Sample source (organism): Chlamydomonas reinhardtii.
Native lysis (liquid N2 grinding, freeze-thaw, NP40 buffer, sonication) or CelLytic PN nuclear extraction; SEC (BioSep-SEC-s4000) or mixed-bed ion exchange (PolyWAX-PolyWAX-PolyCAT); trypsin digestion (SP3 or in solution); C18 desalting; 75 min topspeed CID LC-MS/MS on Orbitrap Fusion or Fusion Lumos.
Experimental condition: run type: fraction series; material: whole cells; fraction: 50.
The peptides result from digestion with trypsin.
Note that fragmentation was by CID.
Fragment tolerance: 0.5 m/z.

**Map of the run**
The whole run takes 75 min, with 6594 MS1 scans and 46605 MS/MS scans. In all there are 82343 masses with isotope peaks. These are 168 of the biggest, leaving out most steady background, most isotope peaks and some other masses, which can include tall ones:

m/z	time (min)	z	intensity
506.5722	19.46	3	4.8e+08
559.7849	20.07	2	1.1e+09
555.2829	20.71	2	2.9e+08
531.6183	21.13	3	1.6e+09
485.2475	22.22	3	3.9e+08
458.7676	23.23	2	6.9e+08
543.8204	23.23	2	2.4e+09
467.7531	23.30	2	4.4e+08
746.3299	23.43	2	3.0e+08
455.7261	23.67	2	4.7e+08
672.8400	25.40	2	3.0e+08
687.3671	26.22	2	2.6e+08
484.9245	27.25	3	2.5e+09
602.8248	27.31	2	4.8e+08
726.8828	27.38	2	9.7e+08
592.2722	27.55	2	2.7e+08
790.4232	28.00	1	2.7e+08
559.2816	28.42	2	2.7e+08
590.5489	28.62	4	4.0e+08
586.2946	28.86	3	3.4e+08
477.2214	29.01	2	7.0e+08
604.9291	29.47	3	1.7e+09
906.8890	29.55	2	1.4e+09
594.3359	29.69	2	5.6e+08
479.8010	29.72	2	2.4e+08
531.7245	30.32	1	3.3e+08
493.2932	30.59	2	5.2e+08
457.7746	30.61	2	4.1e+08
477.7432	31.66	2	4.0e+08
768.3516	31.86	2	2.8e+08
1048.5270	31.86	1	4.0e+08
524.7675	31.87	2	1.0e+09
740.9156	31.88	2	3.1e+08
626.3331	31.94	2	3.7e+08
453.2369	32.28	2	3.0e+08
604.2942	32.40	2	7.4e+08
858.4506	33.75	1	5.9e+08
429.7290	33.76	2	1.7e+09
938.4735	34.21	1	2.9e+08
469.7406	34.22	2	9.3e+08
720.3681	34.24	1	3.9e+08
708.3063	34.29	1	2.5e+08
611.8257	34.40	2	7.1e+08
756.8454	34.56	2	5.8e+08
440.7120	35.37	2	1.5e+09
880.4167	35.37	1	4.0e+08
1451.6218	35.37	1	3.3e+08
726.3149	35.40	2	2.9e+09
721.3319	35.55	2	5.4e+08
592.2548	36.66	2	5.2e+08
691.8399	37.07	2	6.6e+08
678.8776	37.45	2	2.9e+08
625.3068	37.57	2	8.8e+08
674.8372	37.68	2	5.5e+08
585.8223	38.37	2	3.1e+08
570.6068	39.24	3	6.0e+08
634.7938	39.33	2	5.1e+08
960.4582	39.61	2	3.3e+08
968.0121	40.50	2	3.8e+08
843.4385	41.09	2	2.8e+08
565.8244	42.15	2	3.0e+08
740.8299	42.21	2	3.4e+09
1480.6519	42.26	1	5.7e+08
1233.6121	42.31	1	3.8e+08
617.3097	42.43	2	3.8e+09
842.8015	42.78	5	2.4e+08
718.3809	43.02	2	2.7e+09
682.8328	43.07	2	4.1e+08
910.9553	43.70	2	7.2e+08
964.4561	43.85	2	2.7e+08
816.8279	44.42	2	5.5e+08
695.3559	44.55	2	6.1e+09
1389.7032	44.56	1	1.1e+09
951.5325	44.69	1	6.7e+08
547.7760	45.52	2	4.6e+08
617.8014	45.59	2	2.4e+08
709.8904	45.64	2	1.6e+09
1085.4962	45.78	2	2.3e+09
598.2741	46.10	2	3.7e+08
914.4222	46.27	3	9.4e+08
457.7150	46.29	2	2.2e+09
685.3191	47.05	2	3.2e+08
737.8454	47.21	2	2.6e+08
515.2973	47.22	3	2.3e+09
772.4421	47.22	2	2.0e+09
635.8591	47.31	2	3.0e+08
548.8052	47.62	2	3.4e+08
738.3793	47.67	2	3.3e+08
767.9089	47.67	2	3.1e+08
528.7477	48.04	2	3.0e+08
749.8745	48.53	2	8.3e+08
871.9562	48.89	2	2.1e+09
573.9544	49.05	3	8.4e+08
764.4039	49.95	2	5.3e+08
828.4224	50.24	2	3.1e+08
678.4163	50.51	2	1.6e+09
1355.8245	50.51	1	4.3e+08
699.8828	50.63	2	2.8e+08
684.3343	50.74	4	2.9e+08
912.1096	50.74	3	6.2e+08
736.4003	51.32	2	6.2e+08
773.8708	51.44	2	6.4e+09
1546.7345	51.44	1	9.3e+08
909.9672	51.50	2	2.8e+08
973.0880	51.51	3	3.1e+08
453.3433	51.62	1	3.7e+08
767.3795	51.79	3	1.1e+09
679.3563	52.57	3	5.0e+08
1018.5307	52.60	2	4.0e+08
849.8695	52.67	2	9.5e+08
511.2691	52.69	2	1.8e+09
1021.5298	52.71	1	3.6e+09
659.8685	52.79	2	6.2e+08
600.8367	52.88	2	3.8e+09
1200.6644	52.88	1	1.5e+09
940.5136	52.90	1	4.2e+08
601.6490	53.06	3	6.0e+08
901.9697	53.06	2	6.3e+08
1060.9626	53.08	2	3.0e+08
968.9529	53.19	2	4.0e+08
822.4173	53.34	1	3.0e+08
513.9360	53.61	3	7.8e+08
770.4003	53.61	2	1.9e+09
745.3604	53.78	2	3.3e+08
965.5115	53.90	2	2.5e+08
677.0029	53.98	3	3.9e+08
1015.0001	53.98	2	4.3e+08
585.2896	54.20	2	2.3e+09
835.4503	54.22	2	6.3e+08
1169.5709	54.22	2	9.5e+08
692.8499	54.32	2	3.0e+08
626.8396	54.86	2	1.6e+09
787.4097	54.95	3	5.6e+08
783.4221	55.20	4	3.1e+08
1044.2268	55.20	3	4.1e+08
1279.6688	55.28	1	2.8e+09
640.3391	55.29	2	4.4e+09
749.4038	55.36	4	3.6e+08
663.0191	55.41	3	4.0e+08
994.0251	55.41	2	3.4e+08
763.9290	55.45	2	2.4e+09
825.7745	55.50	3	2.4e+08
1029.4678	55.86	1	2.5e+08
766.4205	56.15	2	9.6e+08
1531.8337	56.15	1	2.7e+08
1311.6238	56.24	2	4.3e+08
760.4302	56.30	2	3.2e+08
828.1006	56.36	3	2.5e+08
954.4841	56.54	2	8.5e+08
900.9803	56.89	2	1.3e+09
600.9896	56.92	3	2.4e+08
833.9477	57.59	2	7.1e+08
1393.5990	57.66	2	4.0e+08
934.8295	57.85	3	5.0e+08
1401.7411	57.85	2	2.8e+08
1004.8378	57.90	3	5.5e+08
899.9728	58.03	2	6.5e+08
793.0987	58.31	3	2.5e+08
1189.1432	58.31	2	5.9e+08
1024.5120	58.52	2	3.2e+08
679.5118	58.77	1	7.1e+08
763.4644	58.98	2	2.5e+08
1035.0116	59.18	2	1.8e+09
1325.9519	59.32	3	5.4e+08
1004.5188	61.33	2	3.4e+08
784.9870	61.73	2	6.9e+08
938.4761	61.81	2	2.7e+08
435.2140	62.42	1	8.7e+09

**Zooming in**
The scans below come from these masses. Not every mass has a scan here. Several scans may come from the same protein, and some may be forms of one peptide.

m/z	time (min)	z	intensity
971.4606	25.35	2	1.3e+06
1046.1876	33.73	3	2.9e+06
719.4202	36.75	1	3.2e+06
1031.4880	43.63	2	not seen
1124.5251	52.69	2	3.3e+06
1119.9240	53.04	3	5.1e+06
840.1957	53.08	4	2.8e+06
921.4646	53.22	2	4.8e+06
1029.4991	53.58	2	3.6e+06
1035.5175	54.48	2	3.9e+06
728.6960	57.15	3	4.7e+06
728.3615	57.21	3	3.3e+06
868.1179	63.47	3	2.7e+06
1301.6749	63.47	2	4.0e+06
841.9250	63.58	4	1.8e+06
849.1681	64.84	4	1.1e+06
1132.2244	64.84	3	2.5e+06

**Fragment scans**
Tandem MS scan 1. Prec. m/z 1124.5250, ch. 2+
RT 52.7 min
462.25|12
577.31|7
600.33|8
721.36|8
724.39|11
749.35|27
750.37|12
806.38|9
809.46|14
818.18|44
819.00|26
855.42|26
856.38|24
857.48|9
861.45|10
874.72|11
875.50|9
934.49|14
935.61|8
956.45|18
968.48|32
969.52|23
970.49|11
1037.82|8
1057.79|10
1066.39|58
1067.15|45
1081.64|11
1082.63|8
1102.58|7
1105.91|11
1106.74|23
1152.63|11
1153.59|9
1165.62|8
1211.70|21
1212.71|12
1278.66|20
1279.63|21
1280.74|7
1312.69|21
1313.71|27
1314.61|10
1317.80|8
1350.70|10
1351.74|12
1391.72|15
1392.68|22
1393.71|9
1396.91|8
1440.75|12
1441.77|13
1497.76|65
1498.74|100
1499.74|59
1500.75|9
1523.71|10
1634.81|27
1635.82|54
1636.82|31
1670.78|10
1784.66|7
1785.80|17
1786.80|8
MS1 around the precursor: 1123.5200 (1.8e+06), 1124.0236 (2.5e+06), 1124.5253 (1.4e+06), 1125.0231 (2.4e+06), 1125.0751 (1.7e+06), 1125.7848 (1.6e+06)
Labelled peaks: 462.25 y4, 577.31 y5 +D, 724.39 y6 +F, 855.42 y7 +M, 968.48 y8 +I, 1081.64 y9 +I, 1152.63 y10 +A, 1312.69 y11 +C[Carbamidomethyl], 1440.75 y12 +Q, 1497.76 y13 +G, 1634.81 y14 +H, 818.18 y14 2+, 874.72 y15 2+ +I, 956.45 y16 2+ +Y, 1037.82 y17 2+ +Y, 1066.39 y18 2+ +G, 749.35 b6, 806.38 b7 +G, 934.49 b8 +Q, 1165.62 b10 +C[Carbamidomethyl]A, 1278.66 b11 +I, 1391.72 b12 +I, 1784.66 b15 +MFD, 721.36 a6, 750.37 b6 isotope, 935.61 b8 isotope, 969.52 y8 isotope, 1082.63 y9 isotope, 1153.59 y10 isotope, 1441.77 y12 isotope
Matches: {"DGYYIHGQC[Carbamidomethyl]AIIMFDVTSR with an M+2 precursor": 0.80, "DGYYIHGQ[Deamidated]C[Carbamidomethyl]AIIMFDVTSR with an M+1 precursor": 0.20}
The extra dalton could be deamidation or an isotope peak.
From: GTP-binding nuclear protein (CHLRE_03g191050v5, A8IRX5)

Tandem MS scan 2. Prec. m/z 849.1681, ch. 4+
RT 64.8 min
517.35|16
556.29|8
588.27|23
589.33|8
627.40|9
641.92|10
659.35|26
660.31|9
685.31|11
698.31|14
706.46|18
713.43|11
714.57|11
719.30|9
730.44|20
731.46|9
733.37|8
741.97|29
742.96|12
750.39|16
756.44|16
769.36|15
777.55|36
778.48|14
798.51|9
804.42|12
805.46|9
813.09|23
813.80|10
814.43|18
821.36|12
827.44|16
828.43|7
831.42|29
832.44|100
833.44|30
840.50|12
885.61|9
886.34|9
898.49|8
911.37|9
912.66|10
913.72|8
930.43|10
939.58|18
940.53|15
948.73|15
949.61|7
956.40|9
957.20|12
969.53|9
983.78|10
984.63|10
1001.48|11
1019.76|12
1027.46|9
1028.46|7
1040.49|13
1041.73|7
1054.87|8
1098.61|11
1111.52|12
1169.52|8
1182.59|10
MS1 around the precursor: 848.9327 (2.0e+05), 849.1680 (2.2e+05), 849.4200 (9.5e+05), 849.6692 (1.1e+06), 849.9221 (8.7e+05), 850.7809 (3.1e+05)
Labelled peaks: 517.35 y5, 588.27 y6 +A, 659.35 y7 +A, 730.44 y8 +A, 930.43 y10 +EA, 1001.48 y11 +A, 885.61 y21 2+, 685.31 b8, 756.44 b9 +A, 827.44 b10 +A, 1027.46 b12 +EA, 1098.61 b13 +A, 1169.52 b14 +A, 777.55 b18 2+, 948.73 b22 2+, 1019.76 b24 2+ +AA, 713.43 y8-NH3, 956.40 b11 or y23 2+, 589.33 y6 isotope, 660.31 y7 isotope, 731.46 y8 isotope, 828.43 b10 isotope
Matches: {"EAAAAEAAAAEAAALEAAAAEAAAAAAAAAEAAAAEAAAR": 0.90}
From: Methyl-accepting transducer domain-containing protein (CHLRE_13g606350v5, A0A2K3D1G5)

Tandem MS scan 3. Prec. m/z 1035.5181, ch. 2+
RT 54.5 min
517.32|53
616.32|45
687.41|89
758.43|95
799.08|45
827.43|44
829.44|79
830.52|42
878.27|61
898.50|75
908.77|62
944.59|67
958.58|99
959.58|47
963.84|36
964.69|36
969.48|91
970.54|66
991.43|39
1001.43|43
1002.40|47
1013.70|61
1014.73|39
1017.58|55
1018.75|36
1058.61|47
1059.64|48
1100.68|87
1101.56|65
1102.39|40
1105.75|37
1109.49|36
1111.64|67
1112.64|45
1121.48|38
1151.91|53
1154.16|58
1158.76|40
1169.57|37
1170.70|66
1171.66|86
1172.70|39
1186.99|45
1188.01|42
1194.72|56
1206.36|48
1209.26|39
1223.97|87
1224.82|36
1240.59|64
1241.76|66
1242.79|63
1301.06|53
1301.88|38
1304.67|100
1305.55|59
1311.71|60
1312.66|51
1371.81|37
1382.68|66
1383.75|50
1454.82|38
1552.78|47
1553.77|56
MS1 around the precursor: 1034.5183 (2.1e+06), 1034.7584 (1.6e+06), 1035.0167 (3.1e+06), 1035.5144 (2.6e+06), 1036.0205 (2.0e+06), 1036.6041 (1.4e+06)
Labelled peaks: 517.32 y5, 616.32 y6 +V, 687.41 y7 +A, 758.43 y8 +A, 829.44 y9 +A, 958.58 y10 +E, 1100.68 y12 +AA, 1171.66 y13 +A, 1371.81 y15 +EA, 827.43 b10, 898.50 b11 +A, 969.48 b12 +A, 1111.64 b14 +AA, 1240.59 b15 +E, 1311.71 b16 +A, 1382.68 b17 +A, 1552.78 b19 +AV, 830.52 y9 isotope, 959.58 y10 isotope, 970.54 b12 isotope, 1101.56 y12 isotope, 1112.64 b14 isotope, 1172.70 y13 isotope, 1312.66 b16 isotope, 1383.75 b17 isotope, 1553.77 b19 isotope
Matches: {"AAAAEAAAAEAAAAEAAAVEAAAR with an M+1 precursor": 0.90}
From: Methyl-accepting transducer domain-containing protein (CHLRE_13g606350v5, A0A2K3D1G5)

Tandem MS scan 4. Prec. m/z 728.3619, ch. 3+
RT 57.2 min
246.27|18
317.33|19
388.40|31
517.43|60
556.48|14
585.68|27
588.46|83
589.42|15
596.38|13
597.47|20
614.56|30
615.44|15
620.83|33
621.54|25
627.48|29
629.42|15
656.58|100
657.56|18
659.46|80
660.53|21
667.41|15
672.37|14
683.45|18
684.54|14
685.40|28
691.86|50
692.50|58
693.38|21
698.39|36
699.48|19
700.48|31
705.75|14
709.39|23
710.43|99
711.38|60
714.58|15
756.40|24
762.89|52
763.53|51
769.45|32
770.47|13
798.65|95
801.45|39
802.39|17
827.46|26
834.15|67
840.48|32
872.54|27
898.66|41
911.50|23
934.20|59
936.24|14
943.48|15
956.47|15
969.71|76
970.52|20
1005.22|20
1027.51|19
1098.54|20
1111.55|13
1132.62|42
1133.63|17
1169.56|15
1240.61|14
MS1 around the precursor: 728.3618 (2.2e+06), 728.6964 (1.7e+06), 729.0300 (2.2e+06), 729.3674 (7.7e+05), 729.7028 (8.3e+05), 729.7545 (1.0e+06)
Labelled peaks: 246.27 y2 +AR, 317.33 y3 +A, 388.40 y4 +A, 517.43 y5 +E, 588.46 y6 +A, 659.46 y7 +A, 801.45 y9 +AA, 872.54 y10 +A, 614.56 y15 2+, 714.58 y17 2+ +AE, 685.40 b8, 756.40 b9 +A, 827.46 b10 +A, 1098.54 b13 +EAA, 1169.56 b14 +A, 585.68 b14 2+, 1240.61 b15 +A, 620.83 b15 2+, 656.58 b16 2+ +A, 691.86 b17 2+ +A, 762.89 b19 2+ +AA, 798.65 b20 2+ +A, 834.15 b21 2+ +A, 898.66 b22 2+ +E, 934.20 b23 2+ +A, 969.71 b24 2+ +A, 1005.22 b25 2+ +A, 596.38 b7-H2O, 667.41 b8-H2O, 956.47 b11 or y23 2+, 1027.51 b12 or y25 2+, 589.42 y6 isotope, 660.53 y7 isotope, 802.39 y9 isotope
Matches: {"EAAAAEAAAAEAAAAAAAAAAEAAAR": 0.99}
From: Methyl-accepting transducer domain-containing protein (CHLRE_13g606350v5, A0A2K3D1G5)

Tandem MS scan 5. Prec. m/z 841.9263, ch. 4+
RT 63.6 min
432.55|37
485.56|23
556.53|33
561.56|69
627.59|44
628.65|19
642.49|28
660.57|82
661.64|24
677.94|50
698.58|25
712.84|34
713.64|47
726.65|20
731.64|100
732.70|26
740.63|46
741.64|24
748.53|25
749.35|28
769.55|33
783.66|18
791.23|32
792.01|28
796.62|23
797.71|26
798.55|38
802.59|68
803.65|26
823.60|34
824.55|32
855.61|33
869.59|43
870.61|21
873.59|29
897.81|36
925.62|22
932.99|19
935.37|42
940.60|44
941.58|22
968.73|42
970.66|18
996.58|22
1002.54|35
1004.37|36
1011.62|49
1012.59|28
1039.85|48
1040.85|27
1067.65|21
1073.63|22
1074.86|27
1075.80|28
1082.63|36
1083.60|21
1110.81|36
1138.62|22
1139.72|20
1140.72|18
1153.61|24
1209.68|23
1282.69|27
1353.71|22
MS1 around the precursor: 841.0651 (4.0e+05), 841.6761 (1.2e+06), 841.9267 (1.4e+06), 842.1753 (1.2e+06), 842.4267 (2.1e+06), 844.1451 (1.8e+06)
Labelled peaks: 432.55 y4, 561.56 y5 +E, 660.57 y6 +V, 731.64 y7 +A, 802.59 y8 +A, 873.59 y9 +A, 1002.54 y10 +E, 1073.63 y11 +A, 935.37 y21 2+, 970.66 y22 2+ +A, 485.56 b6, 556.53 b7 +A, 627.59 b8 +A, 740.63 b9 +L, 869.59 b10 +E, 940.60 b11 +A, 1011.62 b12 +A, 1082.63 b13 +A, 1153.61 b14 +A, 1282.69 b15 +E, 1353.71 b16 +A, 897.81 b21 2+, 968.73 b23 2+ +AA, 1004.37 b24 2+ +A, 1039.85 b25 2+ +A, 1110.81 b27 2+ +AA, 628.65 b8 isotope, 661.64 y6 isotope, 732.70 y7 isotope, 741.64 b9 isotope, 803.65 y8 isotope, 870.61 b10 isotope, 941.58 b11 isotope, 1012.59 b12 isotope, 1083.60 b13 isotope
Matches: {"AAAAEAAALEAAAAEAAAVQAAAAAAAAAEAAAVEDAAR with an M+1 precursor": 0.99}
From: Methyl-accepting transducer domain-containing protein (CHLRE_13g606350v5, A0A2K3D1G5)

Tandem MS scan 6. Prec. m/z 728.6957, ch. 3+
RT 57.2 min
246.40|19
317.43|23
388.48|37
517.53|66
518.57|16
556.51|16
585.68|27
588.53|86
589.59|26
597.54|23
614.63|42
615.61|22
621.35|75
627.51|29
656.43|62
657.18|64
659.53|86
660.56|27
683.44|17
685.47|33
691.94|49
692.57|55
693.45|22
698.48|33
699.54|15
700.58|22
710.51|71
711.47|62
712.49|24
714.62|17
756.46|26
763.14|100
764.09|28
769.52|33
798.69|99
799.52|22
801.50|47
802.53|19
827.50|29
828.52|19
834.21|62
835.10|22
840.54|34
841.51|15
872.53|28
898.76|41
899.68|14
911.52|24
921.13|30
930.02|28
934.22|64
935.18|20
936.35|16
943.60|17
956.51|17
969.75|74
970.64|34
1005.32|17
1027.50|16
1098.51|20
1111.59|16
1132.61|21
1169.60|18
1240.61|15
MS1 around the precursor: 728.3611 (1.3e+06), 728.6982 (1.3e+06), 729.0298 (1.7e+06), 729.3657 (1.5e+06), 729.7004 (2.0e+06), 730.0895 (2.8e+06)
Labelled peaks: 246.40 y2 +AR, 317.43 y3 +A, 388.48 y4 +A, 517.53 y5 +E, 588.53 y6 +A, 659.53 y7 +A, 801.50 y9 +AA, 872.53 y10 +A, 943.60 y11 +A, 714.62 y17 2+, 921.13 y22 2+, 685.47 b8, 756.46 b9 +A, 827.50 b10 +A, 1098.51 b13 +EAA, 1169.60 b14 +A, 585.68 b14 2+, 1240.61 b15 +A, 656.43 b16 2+ +A, 691.94 b17 2+ +A, 763.14 b19 2+ +AA, 798.69 b20 2+ +A, 834.21 b21 2+ +A, 898.76 b22 2+ +E, 934.22 b23 2+ +A, 969.75 b24 2+ +A, 1005.32 b25 2+ +A, 614.63 y15 2+ or b7, 956.51 b11 or y23 2+, 1027.50 b12 or y25 2+, 518.57 y5 isotope, 589.59 y6 isotope, 660.56 y7 isotope, 802.53 y9 isotope, 828.52 b10 isotope
Matches: {"EAAAAEAAAAEAAAAAAAAAAEAAAR with an M+1 precursor": 0.99}
From: Methyl-accepting transducer domain-containing protein (CHLRE_13g606350v5, A0A2K3D1G5)

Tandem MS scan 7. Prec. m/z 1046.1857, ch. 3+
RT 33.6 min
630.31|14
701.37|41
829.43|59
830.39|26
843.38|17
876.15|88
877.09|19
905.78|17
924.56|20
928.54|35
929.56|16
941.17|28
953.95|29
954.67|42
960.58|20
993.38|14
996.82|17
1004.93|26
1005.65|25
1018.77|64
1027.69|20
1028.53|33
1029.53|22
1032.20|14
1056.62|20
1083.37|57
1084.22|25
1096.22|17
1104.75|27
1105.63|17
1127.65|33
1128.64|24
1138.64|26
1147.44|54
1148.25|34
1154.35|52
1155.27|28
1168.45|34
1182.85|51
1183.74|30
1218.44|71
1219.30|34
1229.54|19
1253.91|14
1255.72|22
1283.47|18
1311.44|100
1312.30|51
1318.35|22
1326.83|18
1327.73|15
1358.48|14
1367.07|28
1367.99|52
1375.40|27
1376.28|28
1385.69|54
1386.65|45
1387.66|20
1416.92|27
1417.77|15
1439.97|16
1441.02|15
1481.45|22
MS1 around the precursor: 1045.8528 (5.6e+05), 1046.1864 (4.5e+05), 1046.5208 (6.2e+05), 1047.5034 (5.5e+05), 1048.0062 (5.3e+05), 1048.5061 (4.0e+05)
Labelled peaks: 630.31 y5, 829.43 y7 +QA, 928.54 y8 +V, 1056.62 y9 +Q, 1127.65 y10 +A, 1255.72 y11 +Q, 1326.83 y12 +A, 876.15 y16 2+, 953.95 y17 2+ +R, 1018.77 y18 2+ +E, 1083.37 y19 2+ +E, 1147.44 y20 2+ +Q, 1182.85 y21 2+ +A, 1311.44 y24 2+ +GEA, 1375.40 y25 2+ +Q, 1439.97 y26 2+ +E, 843.38 b9, 1229.54 b12 +QEE, 1385.69 b13 +R, 905.78 b17 2+, 941.17 b18 2+ +A, 1004.93 b19 2+ +Q, 1104.75 b21 2+ +AQ, 1154.35 b22 2+ +V, 1253.91 b24 2+ +QA, 1416.92 b27 2+ +QVV, 1481.45 b28 2+ +E, 701.37 b7 or y6, 1218.44 y22 2+ or b23 2+, 830.39 y7 isotope, 929.56 y8 isotope, 1128.64 y10 isotope, 1327.73 y12 isotope, 1386.65 b13 isotope
Matches: {"SAVEQGEAAQEERPQAQAQAQVQAQVVER with an M+1 precursor": 0.90}
From: Methyl-accepting transducer domain-containing protein (CHLRE_13g606350v5, A0A2K3D1G5)

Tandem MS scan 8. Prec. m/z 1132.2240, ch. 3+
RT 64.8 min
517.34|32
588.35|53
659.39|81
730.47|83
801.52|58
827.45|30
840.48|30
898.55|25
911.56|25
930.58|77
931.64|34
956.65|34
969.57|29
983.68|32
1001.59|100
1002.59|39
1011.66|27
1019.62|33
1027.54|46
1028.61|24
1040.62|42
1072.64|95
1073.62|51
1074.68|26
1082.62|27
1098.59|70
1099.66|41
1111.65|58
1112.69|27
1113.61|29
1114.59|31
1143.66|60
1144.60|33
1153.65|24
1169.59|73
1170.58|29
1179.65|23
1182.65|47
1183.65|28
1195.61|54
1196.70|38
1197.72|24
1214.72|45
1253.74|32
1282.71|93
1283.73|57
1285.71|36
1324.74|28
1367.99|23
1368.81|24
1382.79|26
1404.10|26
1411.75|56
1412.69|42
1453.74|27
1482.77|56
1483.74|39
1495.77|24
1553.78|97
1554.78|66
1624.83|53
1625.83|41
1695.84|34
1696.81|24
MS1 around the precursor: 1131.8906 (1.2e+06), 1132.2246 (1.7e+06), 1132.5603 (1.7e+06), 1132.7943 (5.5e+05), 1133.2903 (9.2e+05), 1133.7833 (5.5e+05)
Labelled peaks: 517.34 y5, 588.35 y6 +A, 659.39 y7 +A, 730.47 y8 +A, 801.52 y9 +A, 930.58 y10 +E, 1001.59 y11 +A, 1072.64 y12 +A, 1143.66 y13 +A, 1214.72 y14 +A, 1285.71 y15 +A, 956.65 y23 2+, 827.45 b10, 1027.54 b12 +EA, 1098.59 b13 +A, 1169.59 b14 +A, 1282.71 b15 +L, 1411.75 b16 +E, 1482.77 b17 +A, 1553.78 b18 +A, 1624.83 b19 +A, 1695.84 b20 +A, 1019.62 b24 2+, 1367.99 b33 2+, 1404.10 b34 2+ +A, 931.64 y10 isotope, 1002.59 y11 isotope, 1028.61 b12 isotope, 1073.62 y12 isotope, 1099.66 b13 isotope, 1144.60 y13 isotope, 1170.58 b14 isotope, 1283.73 b15 isotope, 1412.69 b16 isotope, 1483.74 b17 isotope, 1554.78 b18 isotope, 1625.83 b19 isotope, 1696.81 b20 isotope
Matches: {"EAAAAEAAAAEAAALEAAAAEAAAAAAAAAEAAAAEAAAR with an M+1 precursor": 0.99}
From: Methyl-accepting transducer domain-containing protein (CHLRE_13g606350v5, A0A2K3D1G5)

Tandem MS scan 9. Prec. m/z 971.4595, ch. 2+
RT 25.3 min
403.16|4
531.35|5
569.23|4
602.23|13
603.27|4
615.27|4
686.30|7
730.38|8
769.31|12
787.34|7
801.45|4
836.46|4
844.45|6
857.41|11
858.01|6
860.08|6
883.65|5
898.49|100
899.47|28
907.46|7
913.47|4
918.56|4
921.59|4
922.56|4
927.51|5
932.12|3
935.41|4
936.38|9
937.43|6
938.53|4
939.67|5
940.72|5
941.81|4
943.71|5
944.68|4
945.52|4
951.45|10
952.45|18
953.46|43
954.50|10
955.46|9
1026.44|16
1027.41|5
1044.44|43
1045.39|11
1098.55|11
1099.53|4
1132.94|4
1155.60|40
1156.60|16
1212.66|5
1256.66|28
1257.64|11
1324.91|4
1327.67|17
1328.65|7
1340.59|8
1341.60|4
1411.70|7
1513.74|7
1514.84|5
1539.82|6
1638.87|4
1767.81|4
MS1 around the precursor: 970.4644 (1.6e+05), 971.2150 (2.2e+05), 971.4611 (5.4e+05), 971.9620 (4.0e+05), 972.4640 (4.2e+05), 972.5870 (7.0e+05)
Labelled peaks: 403.16 y3 +VER, 531.35 y4 +Q, 602.23 y5 +A, 730.38 y6 +Q, 801.45 y7 +A, 898.49 y8 +P, 1098.55 y10 +EA, 1155.60 y11 +G, 1256.66 y12 +T, 1327.67 y13 +A, 1513.74 y15 +GE, 857.41 y17 2+ +AE, 615.27 b6, 686.30 b7 +A, 787.34 b8 +T, 844.45 b9 +G, 1044.44 b11 +EA, 1212.66 b13 +PA, 1340.59 b14 +Q, 1411.70 b15 +A, 1539.82 b16 +Q, 1638.87 b17 +V, 1767.81 b18 +E, 951.45 y9-H2O, 952.45 y9-NH3, 769.31 b8-H2O, 1026.44 b11-H2O, 603.27 y5 isotope, 899.47 y8 isotope, 1027.41 b11-H2O isotope, 1045.39 b11 isotope, 1099.53 y10 isotope, 1156.60 y11 isotope, 1257.64 y12 isotope, 1328.65 y13 isotope, 1341.60 b14 isotope, 1514.84 y15 isotope
Matches: {"VEAEGEATGEAPAQAQVER": 0.99}
From: Methyl-accepting transducer domain-containing protein (CHLRE_13g606350v5, A0A2K3D1G5)

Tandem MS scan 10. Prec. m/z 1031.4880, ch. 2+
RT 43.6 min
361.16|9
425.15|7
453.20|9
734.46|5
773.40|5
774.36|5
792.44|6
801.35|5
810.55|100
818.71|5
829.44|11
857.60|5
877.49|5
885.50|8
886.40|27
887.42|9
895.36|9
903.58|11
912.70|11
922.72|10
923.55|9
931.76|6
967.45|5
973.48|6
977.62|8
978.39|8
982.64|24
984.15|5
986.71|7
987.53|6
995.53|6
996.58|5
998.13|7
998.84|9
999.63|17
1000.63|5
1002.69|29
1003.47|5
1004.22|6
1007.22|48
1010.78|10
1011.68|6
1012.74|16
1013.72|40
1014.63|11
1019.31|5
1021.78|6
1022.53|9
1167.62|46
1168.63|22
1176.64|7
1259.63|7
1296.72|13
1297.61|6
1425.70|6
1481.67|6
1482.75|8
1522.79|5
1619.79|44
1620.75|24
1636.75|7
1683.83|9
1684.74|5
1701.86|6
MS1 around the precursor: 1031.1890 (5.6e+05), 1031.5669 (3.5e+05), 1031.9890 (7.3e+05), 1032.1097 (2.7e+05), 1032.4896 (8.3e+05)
Labelled peaks: 361.16 y2 +WR, 829.44 y8, 886.40 y9 +G, 999.63 y10 +L, 1167.62 y12 +PA, 1296.72 y13 +E, 1425.70 y14 +E, 1522.79 y15 +P, 1619.79 y16 +P, 810.55 y16 2+, 903.58 y18 2+ +GE, 967.45 y19 2+ +Q, 895.36 b8, 1176.64 b11 +PAL, 1701.86 b18, 425.15 b4-H2O, 877.49 b8-H2O, 1683.83 b18-H2O, 1022.53 prec-H2O 2+, 887.42 y9 isotope, 1000.63 y10 isotope, 1168.63 y12 isotope, 1297.61 y13 isotope, 1620.75 y16 isotope
Matches: {"QQGEPPEEPALGPAGGADWR": 0.99}
From: Methyl-accepting transducer domain-containing protein (CHLRE_13g606350v5, A0A2K3D1G5)

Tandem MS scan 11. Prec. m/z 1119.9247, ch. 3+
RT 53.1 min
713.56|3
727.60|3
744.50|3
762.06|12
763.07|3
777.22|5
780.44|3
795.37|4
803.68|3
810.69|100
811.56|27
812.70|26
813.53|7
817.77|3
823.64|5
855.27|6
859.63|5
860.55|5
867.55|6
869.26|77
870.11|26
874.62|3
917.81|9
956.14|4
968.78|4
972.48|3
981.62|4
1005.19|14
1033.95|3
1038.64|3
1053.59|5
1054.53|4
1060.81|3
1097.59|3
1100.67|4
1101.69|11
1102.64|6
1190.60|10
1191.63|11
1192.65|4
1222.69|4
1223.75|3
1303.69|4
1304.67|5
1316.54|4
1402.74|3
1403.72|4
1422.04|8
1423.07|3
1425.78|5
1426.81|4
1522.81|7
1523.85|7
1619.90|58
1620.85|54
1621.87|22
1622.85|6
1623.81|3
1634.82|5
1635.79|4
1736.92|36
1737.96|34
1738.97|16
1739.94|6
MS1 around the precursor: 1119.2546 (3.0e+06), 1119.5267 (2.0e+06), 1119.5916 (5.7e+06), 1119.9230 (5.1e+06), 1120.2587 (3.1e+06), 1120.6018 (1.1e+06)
Labelled peaks: 744.50 y6, 859.63 y7 +D, 972.48 y8 +I, 1100.67 y9 +Q, 1425.78 y12 +PEV, 1522.81 y13 +P, 762.06 y13 2+, 1619.90 y14 +P, 810.69 y14 2+, 1005.19 y27 3+, 1736.92 b16, 869.26 b16 2+, 917.81 b17 2+ +P, 1426.81 y12 isotope, 1523.85 y13 isotope, 1620.85 y14 isotope, 1737.96 b16 isotope
Matches: {"KLTGDPHLSFVEEVALPPPEVQIDLAEQQR with an M+2 precursor": 0.90}
From: GTP-binding nuclear protein (CHLRE_03g191050v5, A8IRX5)

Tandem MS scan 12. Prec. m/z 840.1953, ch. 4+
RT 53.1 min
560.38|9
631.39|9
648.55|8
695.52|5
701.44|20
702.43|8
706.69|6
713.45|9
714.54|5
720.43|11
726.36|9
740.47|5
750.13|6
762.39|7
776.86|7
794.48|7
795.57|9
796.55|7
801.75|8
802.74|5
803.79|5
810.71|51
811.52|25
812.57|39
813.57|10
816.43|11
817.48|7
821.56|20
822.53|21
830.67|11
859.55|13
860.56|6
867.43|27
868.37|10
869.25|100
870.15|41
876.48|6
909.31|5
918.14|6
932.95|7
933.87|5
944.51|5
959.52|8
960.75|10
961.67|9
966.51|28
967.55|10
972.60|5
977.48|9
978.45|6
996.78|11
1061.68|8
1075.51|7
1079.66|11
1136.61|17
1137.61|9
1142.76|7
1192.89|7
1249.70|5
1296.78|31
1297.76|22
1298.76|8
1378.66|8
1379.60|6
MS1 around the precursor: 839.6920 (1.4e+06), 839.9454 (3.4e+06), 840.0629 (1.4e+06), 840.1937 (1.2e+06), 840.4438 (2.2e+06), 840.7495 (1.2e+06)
Labelled peaks: 560.38 y4, 631.39 y5 +A, 859.55 y7 +DL, 972.60 y8 +I, 713.45 y12 2+, 810.71 y14 2+ +PP, 867.43 y15 2+ +L, 776.86 b14 2+, 812.57 b15 2+ +A, 869.25 b16 2+ +L, 966.51 b18 2+ +PP, 1192.89 b22 2+, 795.57 b22 3+, 726.36 y6-H2O, 1296.78 a12, 860.56 y7 isotope
Matches: {"KLTGDPHLSFVEEVALPPPEVQIDLAEQQR with an M+2 precursor": 0.85}
From: GTP-binding nuclear protein (CHLRE_03g191050v5, A8IRX5)

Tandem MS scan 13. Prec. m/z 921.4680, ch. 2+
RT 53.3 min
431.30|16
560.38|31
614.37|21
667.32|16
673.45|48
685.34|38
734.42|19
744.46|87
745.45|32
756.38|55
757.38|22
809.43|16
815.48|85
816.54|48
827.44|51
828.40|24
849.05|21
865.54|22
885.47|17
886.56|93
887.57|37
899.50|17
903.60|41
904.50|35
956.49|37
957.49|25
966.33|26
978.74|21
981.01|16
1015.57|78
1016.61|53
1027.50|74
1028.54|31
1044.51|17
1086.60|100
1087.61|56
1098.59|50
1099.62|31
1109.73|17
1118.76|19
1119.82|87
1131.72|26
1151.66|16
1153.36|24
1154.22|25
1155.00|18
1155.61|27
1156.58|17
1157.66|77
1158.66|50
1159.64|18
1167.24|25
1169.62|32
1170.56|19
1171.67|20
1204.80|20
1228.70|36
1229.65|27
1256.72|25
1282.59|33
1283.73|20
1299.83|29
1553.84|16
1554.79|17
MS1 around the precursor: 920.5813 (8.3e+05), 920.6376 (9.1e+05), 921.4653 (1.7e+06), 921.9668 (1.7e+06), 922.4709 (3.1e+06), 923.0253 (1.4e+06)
Labelled peaks: 431.30 y5, 560.38 y6 +E, 673.45 y7 +L, 744.46 y8 +A, 815.48 y9 +A, 886.56 y10 +A, 1015.57 y11 +E, 1086.60 y12 +A, 1157.66 y13 +A, 1228.70 y14 +A, 1299.83 y15 +A, 614.37 b7, 685.34 b8 +A, 756.38 b9 +A, 827.44 b10 +A, 956.49 b11 +E, 1027.50 b12 +A, 1098.59 b13 +A, 1169.62 b14 +A, 1282.59 b15 +L, 667.32 b8-H2O, 809.43 b10-H2O, 1151.66 b14-H2O, 1553.84 b18 or y18-NH3, 745.45 y8 isotope, 757.38 b9 isotope, 816.54 y9 isotope, 828.40 b10 isotope, 887.57 y10 isotope, 957.49 b11 isotope, 1016.61 y11 isotope, 1028.54 b12 isotope, 1087.61 y12 isotope, 1099.62 b13 isotope, 1158.66 y13 isotope, 1170.56 b14 isotope, 1229.65 y14 isotope, 1283.73 b15 isotope
Matches: {"EAAAAEAAAAEAAALEAAAAK": 0.99}
From: Methyl-accepting transducer domain-containing protein (CHLRE_13g606350v5, A0A2K3D1G5)

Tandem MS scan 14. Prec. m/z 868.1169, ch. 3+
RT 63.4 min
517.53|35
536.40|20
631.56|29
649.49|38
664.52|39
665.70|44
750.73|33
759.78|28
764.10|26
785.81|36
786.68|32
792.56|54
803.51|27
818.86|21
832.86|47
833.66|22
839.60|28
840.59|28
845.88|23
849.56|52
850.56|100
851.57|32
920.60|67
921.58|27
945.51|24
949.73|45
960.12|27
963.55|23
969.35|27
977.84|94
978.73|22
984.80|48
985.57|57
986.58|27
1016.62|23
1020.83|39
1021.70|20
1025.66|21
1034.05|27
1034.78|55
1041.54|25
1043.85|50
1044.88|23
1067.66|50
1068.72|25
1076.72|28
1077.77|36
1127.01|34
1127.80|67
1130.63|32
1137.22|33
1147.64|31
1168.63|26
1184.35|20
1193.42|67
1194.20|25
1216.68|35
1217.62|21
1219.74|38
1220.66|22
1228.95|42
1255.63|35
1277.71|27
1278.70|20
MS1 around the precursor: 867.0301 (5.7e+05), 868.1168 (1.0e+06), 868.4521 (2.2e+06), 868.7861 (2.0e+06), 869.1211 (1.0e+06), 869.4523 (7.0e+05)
Labelled peaks: 517.53 y4, 664.52 y5 +M[Oxidation], 792.56 y6 +Q, 920.60 y7 +Q, 1067.66 y8 +F, 1168.63 y9 +T, 1255.63 y10 +S, 764.10 y13 2+ +ASL, 977.84 y18 2+, 1034.05 y19 2+ +I, 536.40 b4, 649.49 b5 +I, 850.56 b8 +GGS, 963.55 b9 +I, 1076.72 b10 +L, 1043.85 b19 2+, 1193.42 b21 2+ +WI, 1228.95 b22 2+ +A, 759.78 b15-H2O 2+, 1184.35 b21-H2O 2+, 851.57 b8 isotope, 921.58 y7 isotope, 1068.72 y8 isotope
Matches: {"YSVWIGGSILASLSTFQQM[Oxidation]WIAK": 0.99}
From: Actin (P53498)

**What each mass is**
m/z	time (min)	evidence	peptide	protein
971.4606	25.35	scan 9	VEAEGEATGEAPAQAQVER	Methyl-accepting transducer domain-containing protein (A0A2K3D1G5)
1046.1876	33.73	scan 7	SAVEQGEAAQEERPQAQAQAQVQAQVVER with an M+1 precursor	Methyl-accepting transducer domain-containing protein (A0A2K3D1G5)
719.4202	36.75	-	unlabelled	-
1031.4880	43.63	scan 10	QQGEPPEEPALGPAGGADWR	Methyl-accepting transducer domain-containing protein (A0A2K3D1G5)
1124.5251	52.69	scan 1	DGYYIHGQC[Carbamidomethyl]AIIMFDVTSR with an M+2 precursor (uncertain)	GTP-binding nuclear protein (A8IRX5)
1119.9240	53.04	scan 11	KLTGDPHLSFVEEVALPPPEVQIDLAEQQR with an M+2 precursor	GTP-binding nuclear protein (A8IRX5)
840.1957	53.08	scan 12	KLTGDPHLSFVEEVALPPPEVQIDLAEQQR with an M+2 precursor	GTP-binding nuclear protein (A8IRX5)
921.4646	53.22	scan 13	EAAAAEAAAAEAAALEAAAAK	Methyl-accepting transducer domain-containing protein (A0A2K3D1G5)
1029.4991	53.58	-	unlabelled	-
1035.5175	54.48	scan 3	AAAAEAAAAEAAAAEAAAVEAAAR with an M+1 precursor	Methyl-accepting transducer domain-containing protein (A0A2K3D1G5)
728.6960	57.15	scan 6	EAAAAEAAAAEAAAAAAAAAAEAAAR with an M+1 precursor	Methyl-accepting transducer domain-containing protein (A0A2K3D1G5)
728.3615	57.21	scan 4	EAAAAEAAAAEAAAAAAAAAAEAAAR	Methyl-accepting transducer domain-containing protein (A0A2K3D1G5)
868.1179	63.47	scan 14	YSVWIGGSILASLSTFQQM[Oxidation]WIAK	Actin (P53498)
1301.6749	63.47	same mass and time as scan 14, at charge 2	YSVWIGGSILASLSTFQQM[Oxidation]WIAK	Actin (P53498)
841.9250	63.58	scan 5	AAAAEAAALEAAAAEAAAVQAAAAAAAAAEAAAVEDAAR with an M+1 precursor	Methyl-accepting transducer domain-containing protein (A0A2K3D1G5)
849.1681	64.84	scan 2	EAAAAEAAAAEAAALEAAAAEAAAAAAAAAEAAAAEAAAR	Methyl-accepting transducer domain-containing protein (A0A2K3D1G5)
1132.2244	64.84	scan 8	EAAAAEAAAAEAAALEAAAAEAAAAAAAAAEAAAAEAAAR with an M+1 precursor	Methyl-accepting transducer domain-containing protein (A0A2K3D1G5)

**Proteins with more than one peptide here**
- Scans 1, 11 and 12: 2 peptides of GTP-binding nuclear protein (CHLRE_03g191050v5, A8IRX5). These scans cover residues 81-99 and 171-200 of its 223 residues.
- Scans 2, 3, 4, 5, 6, 7, 8, 9, 10 and 13: 8 peptides of Methyl-accepting transducer domain-containing protein (CHLRE_13g606350v5, A0A2K3D1G5). These scans cover residues 1003-1021, 1294-1333, 1457-1480, 1507-1545, 1701-1721, 1866-1891, 2410-2429 and 2452-2480 of its 5605 residues.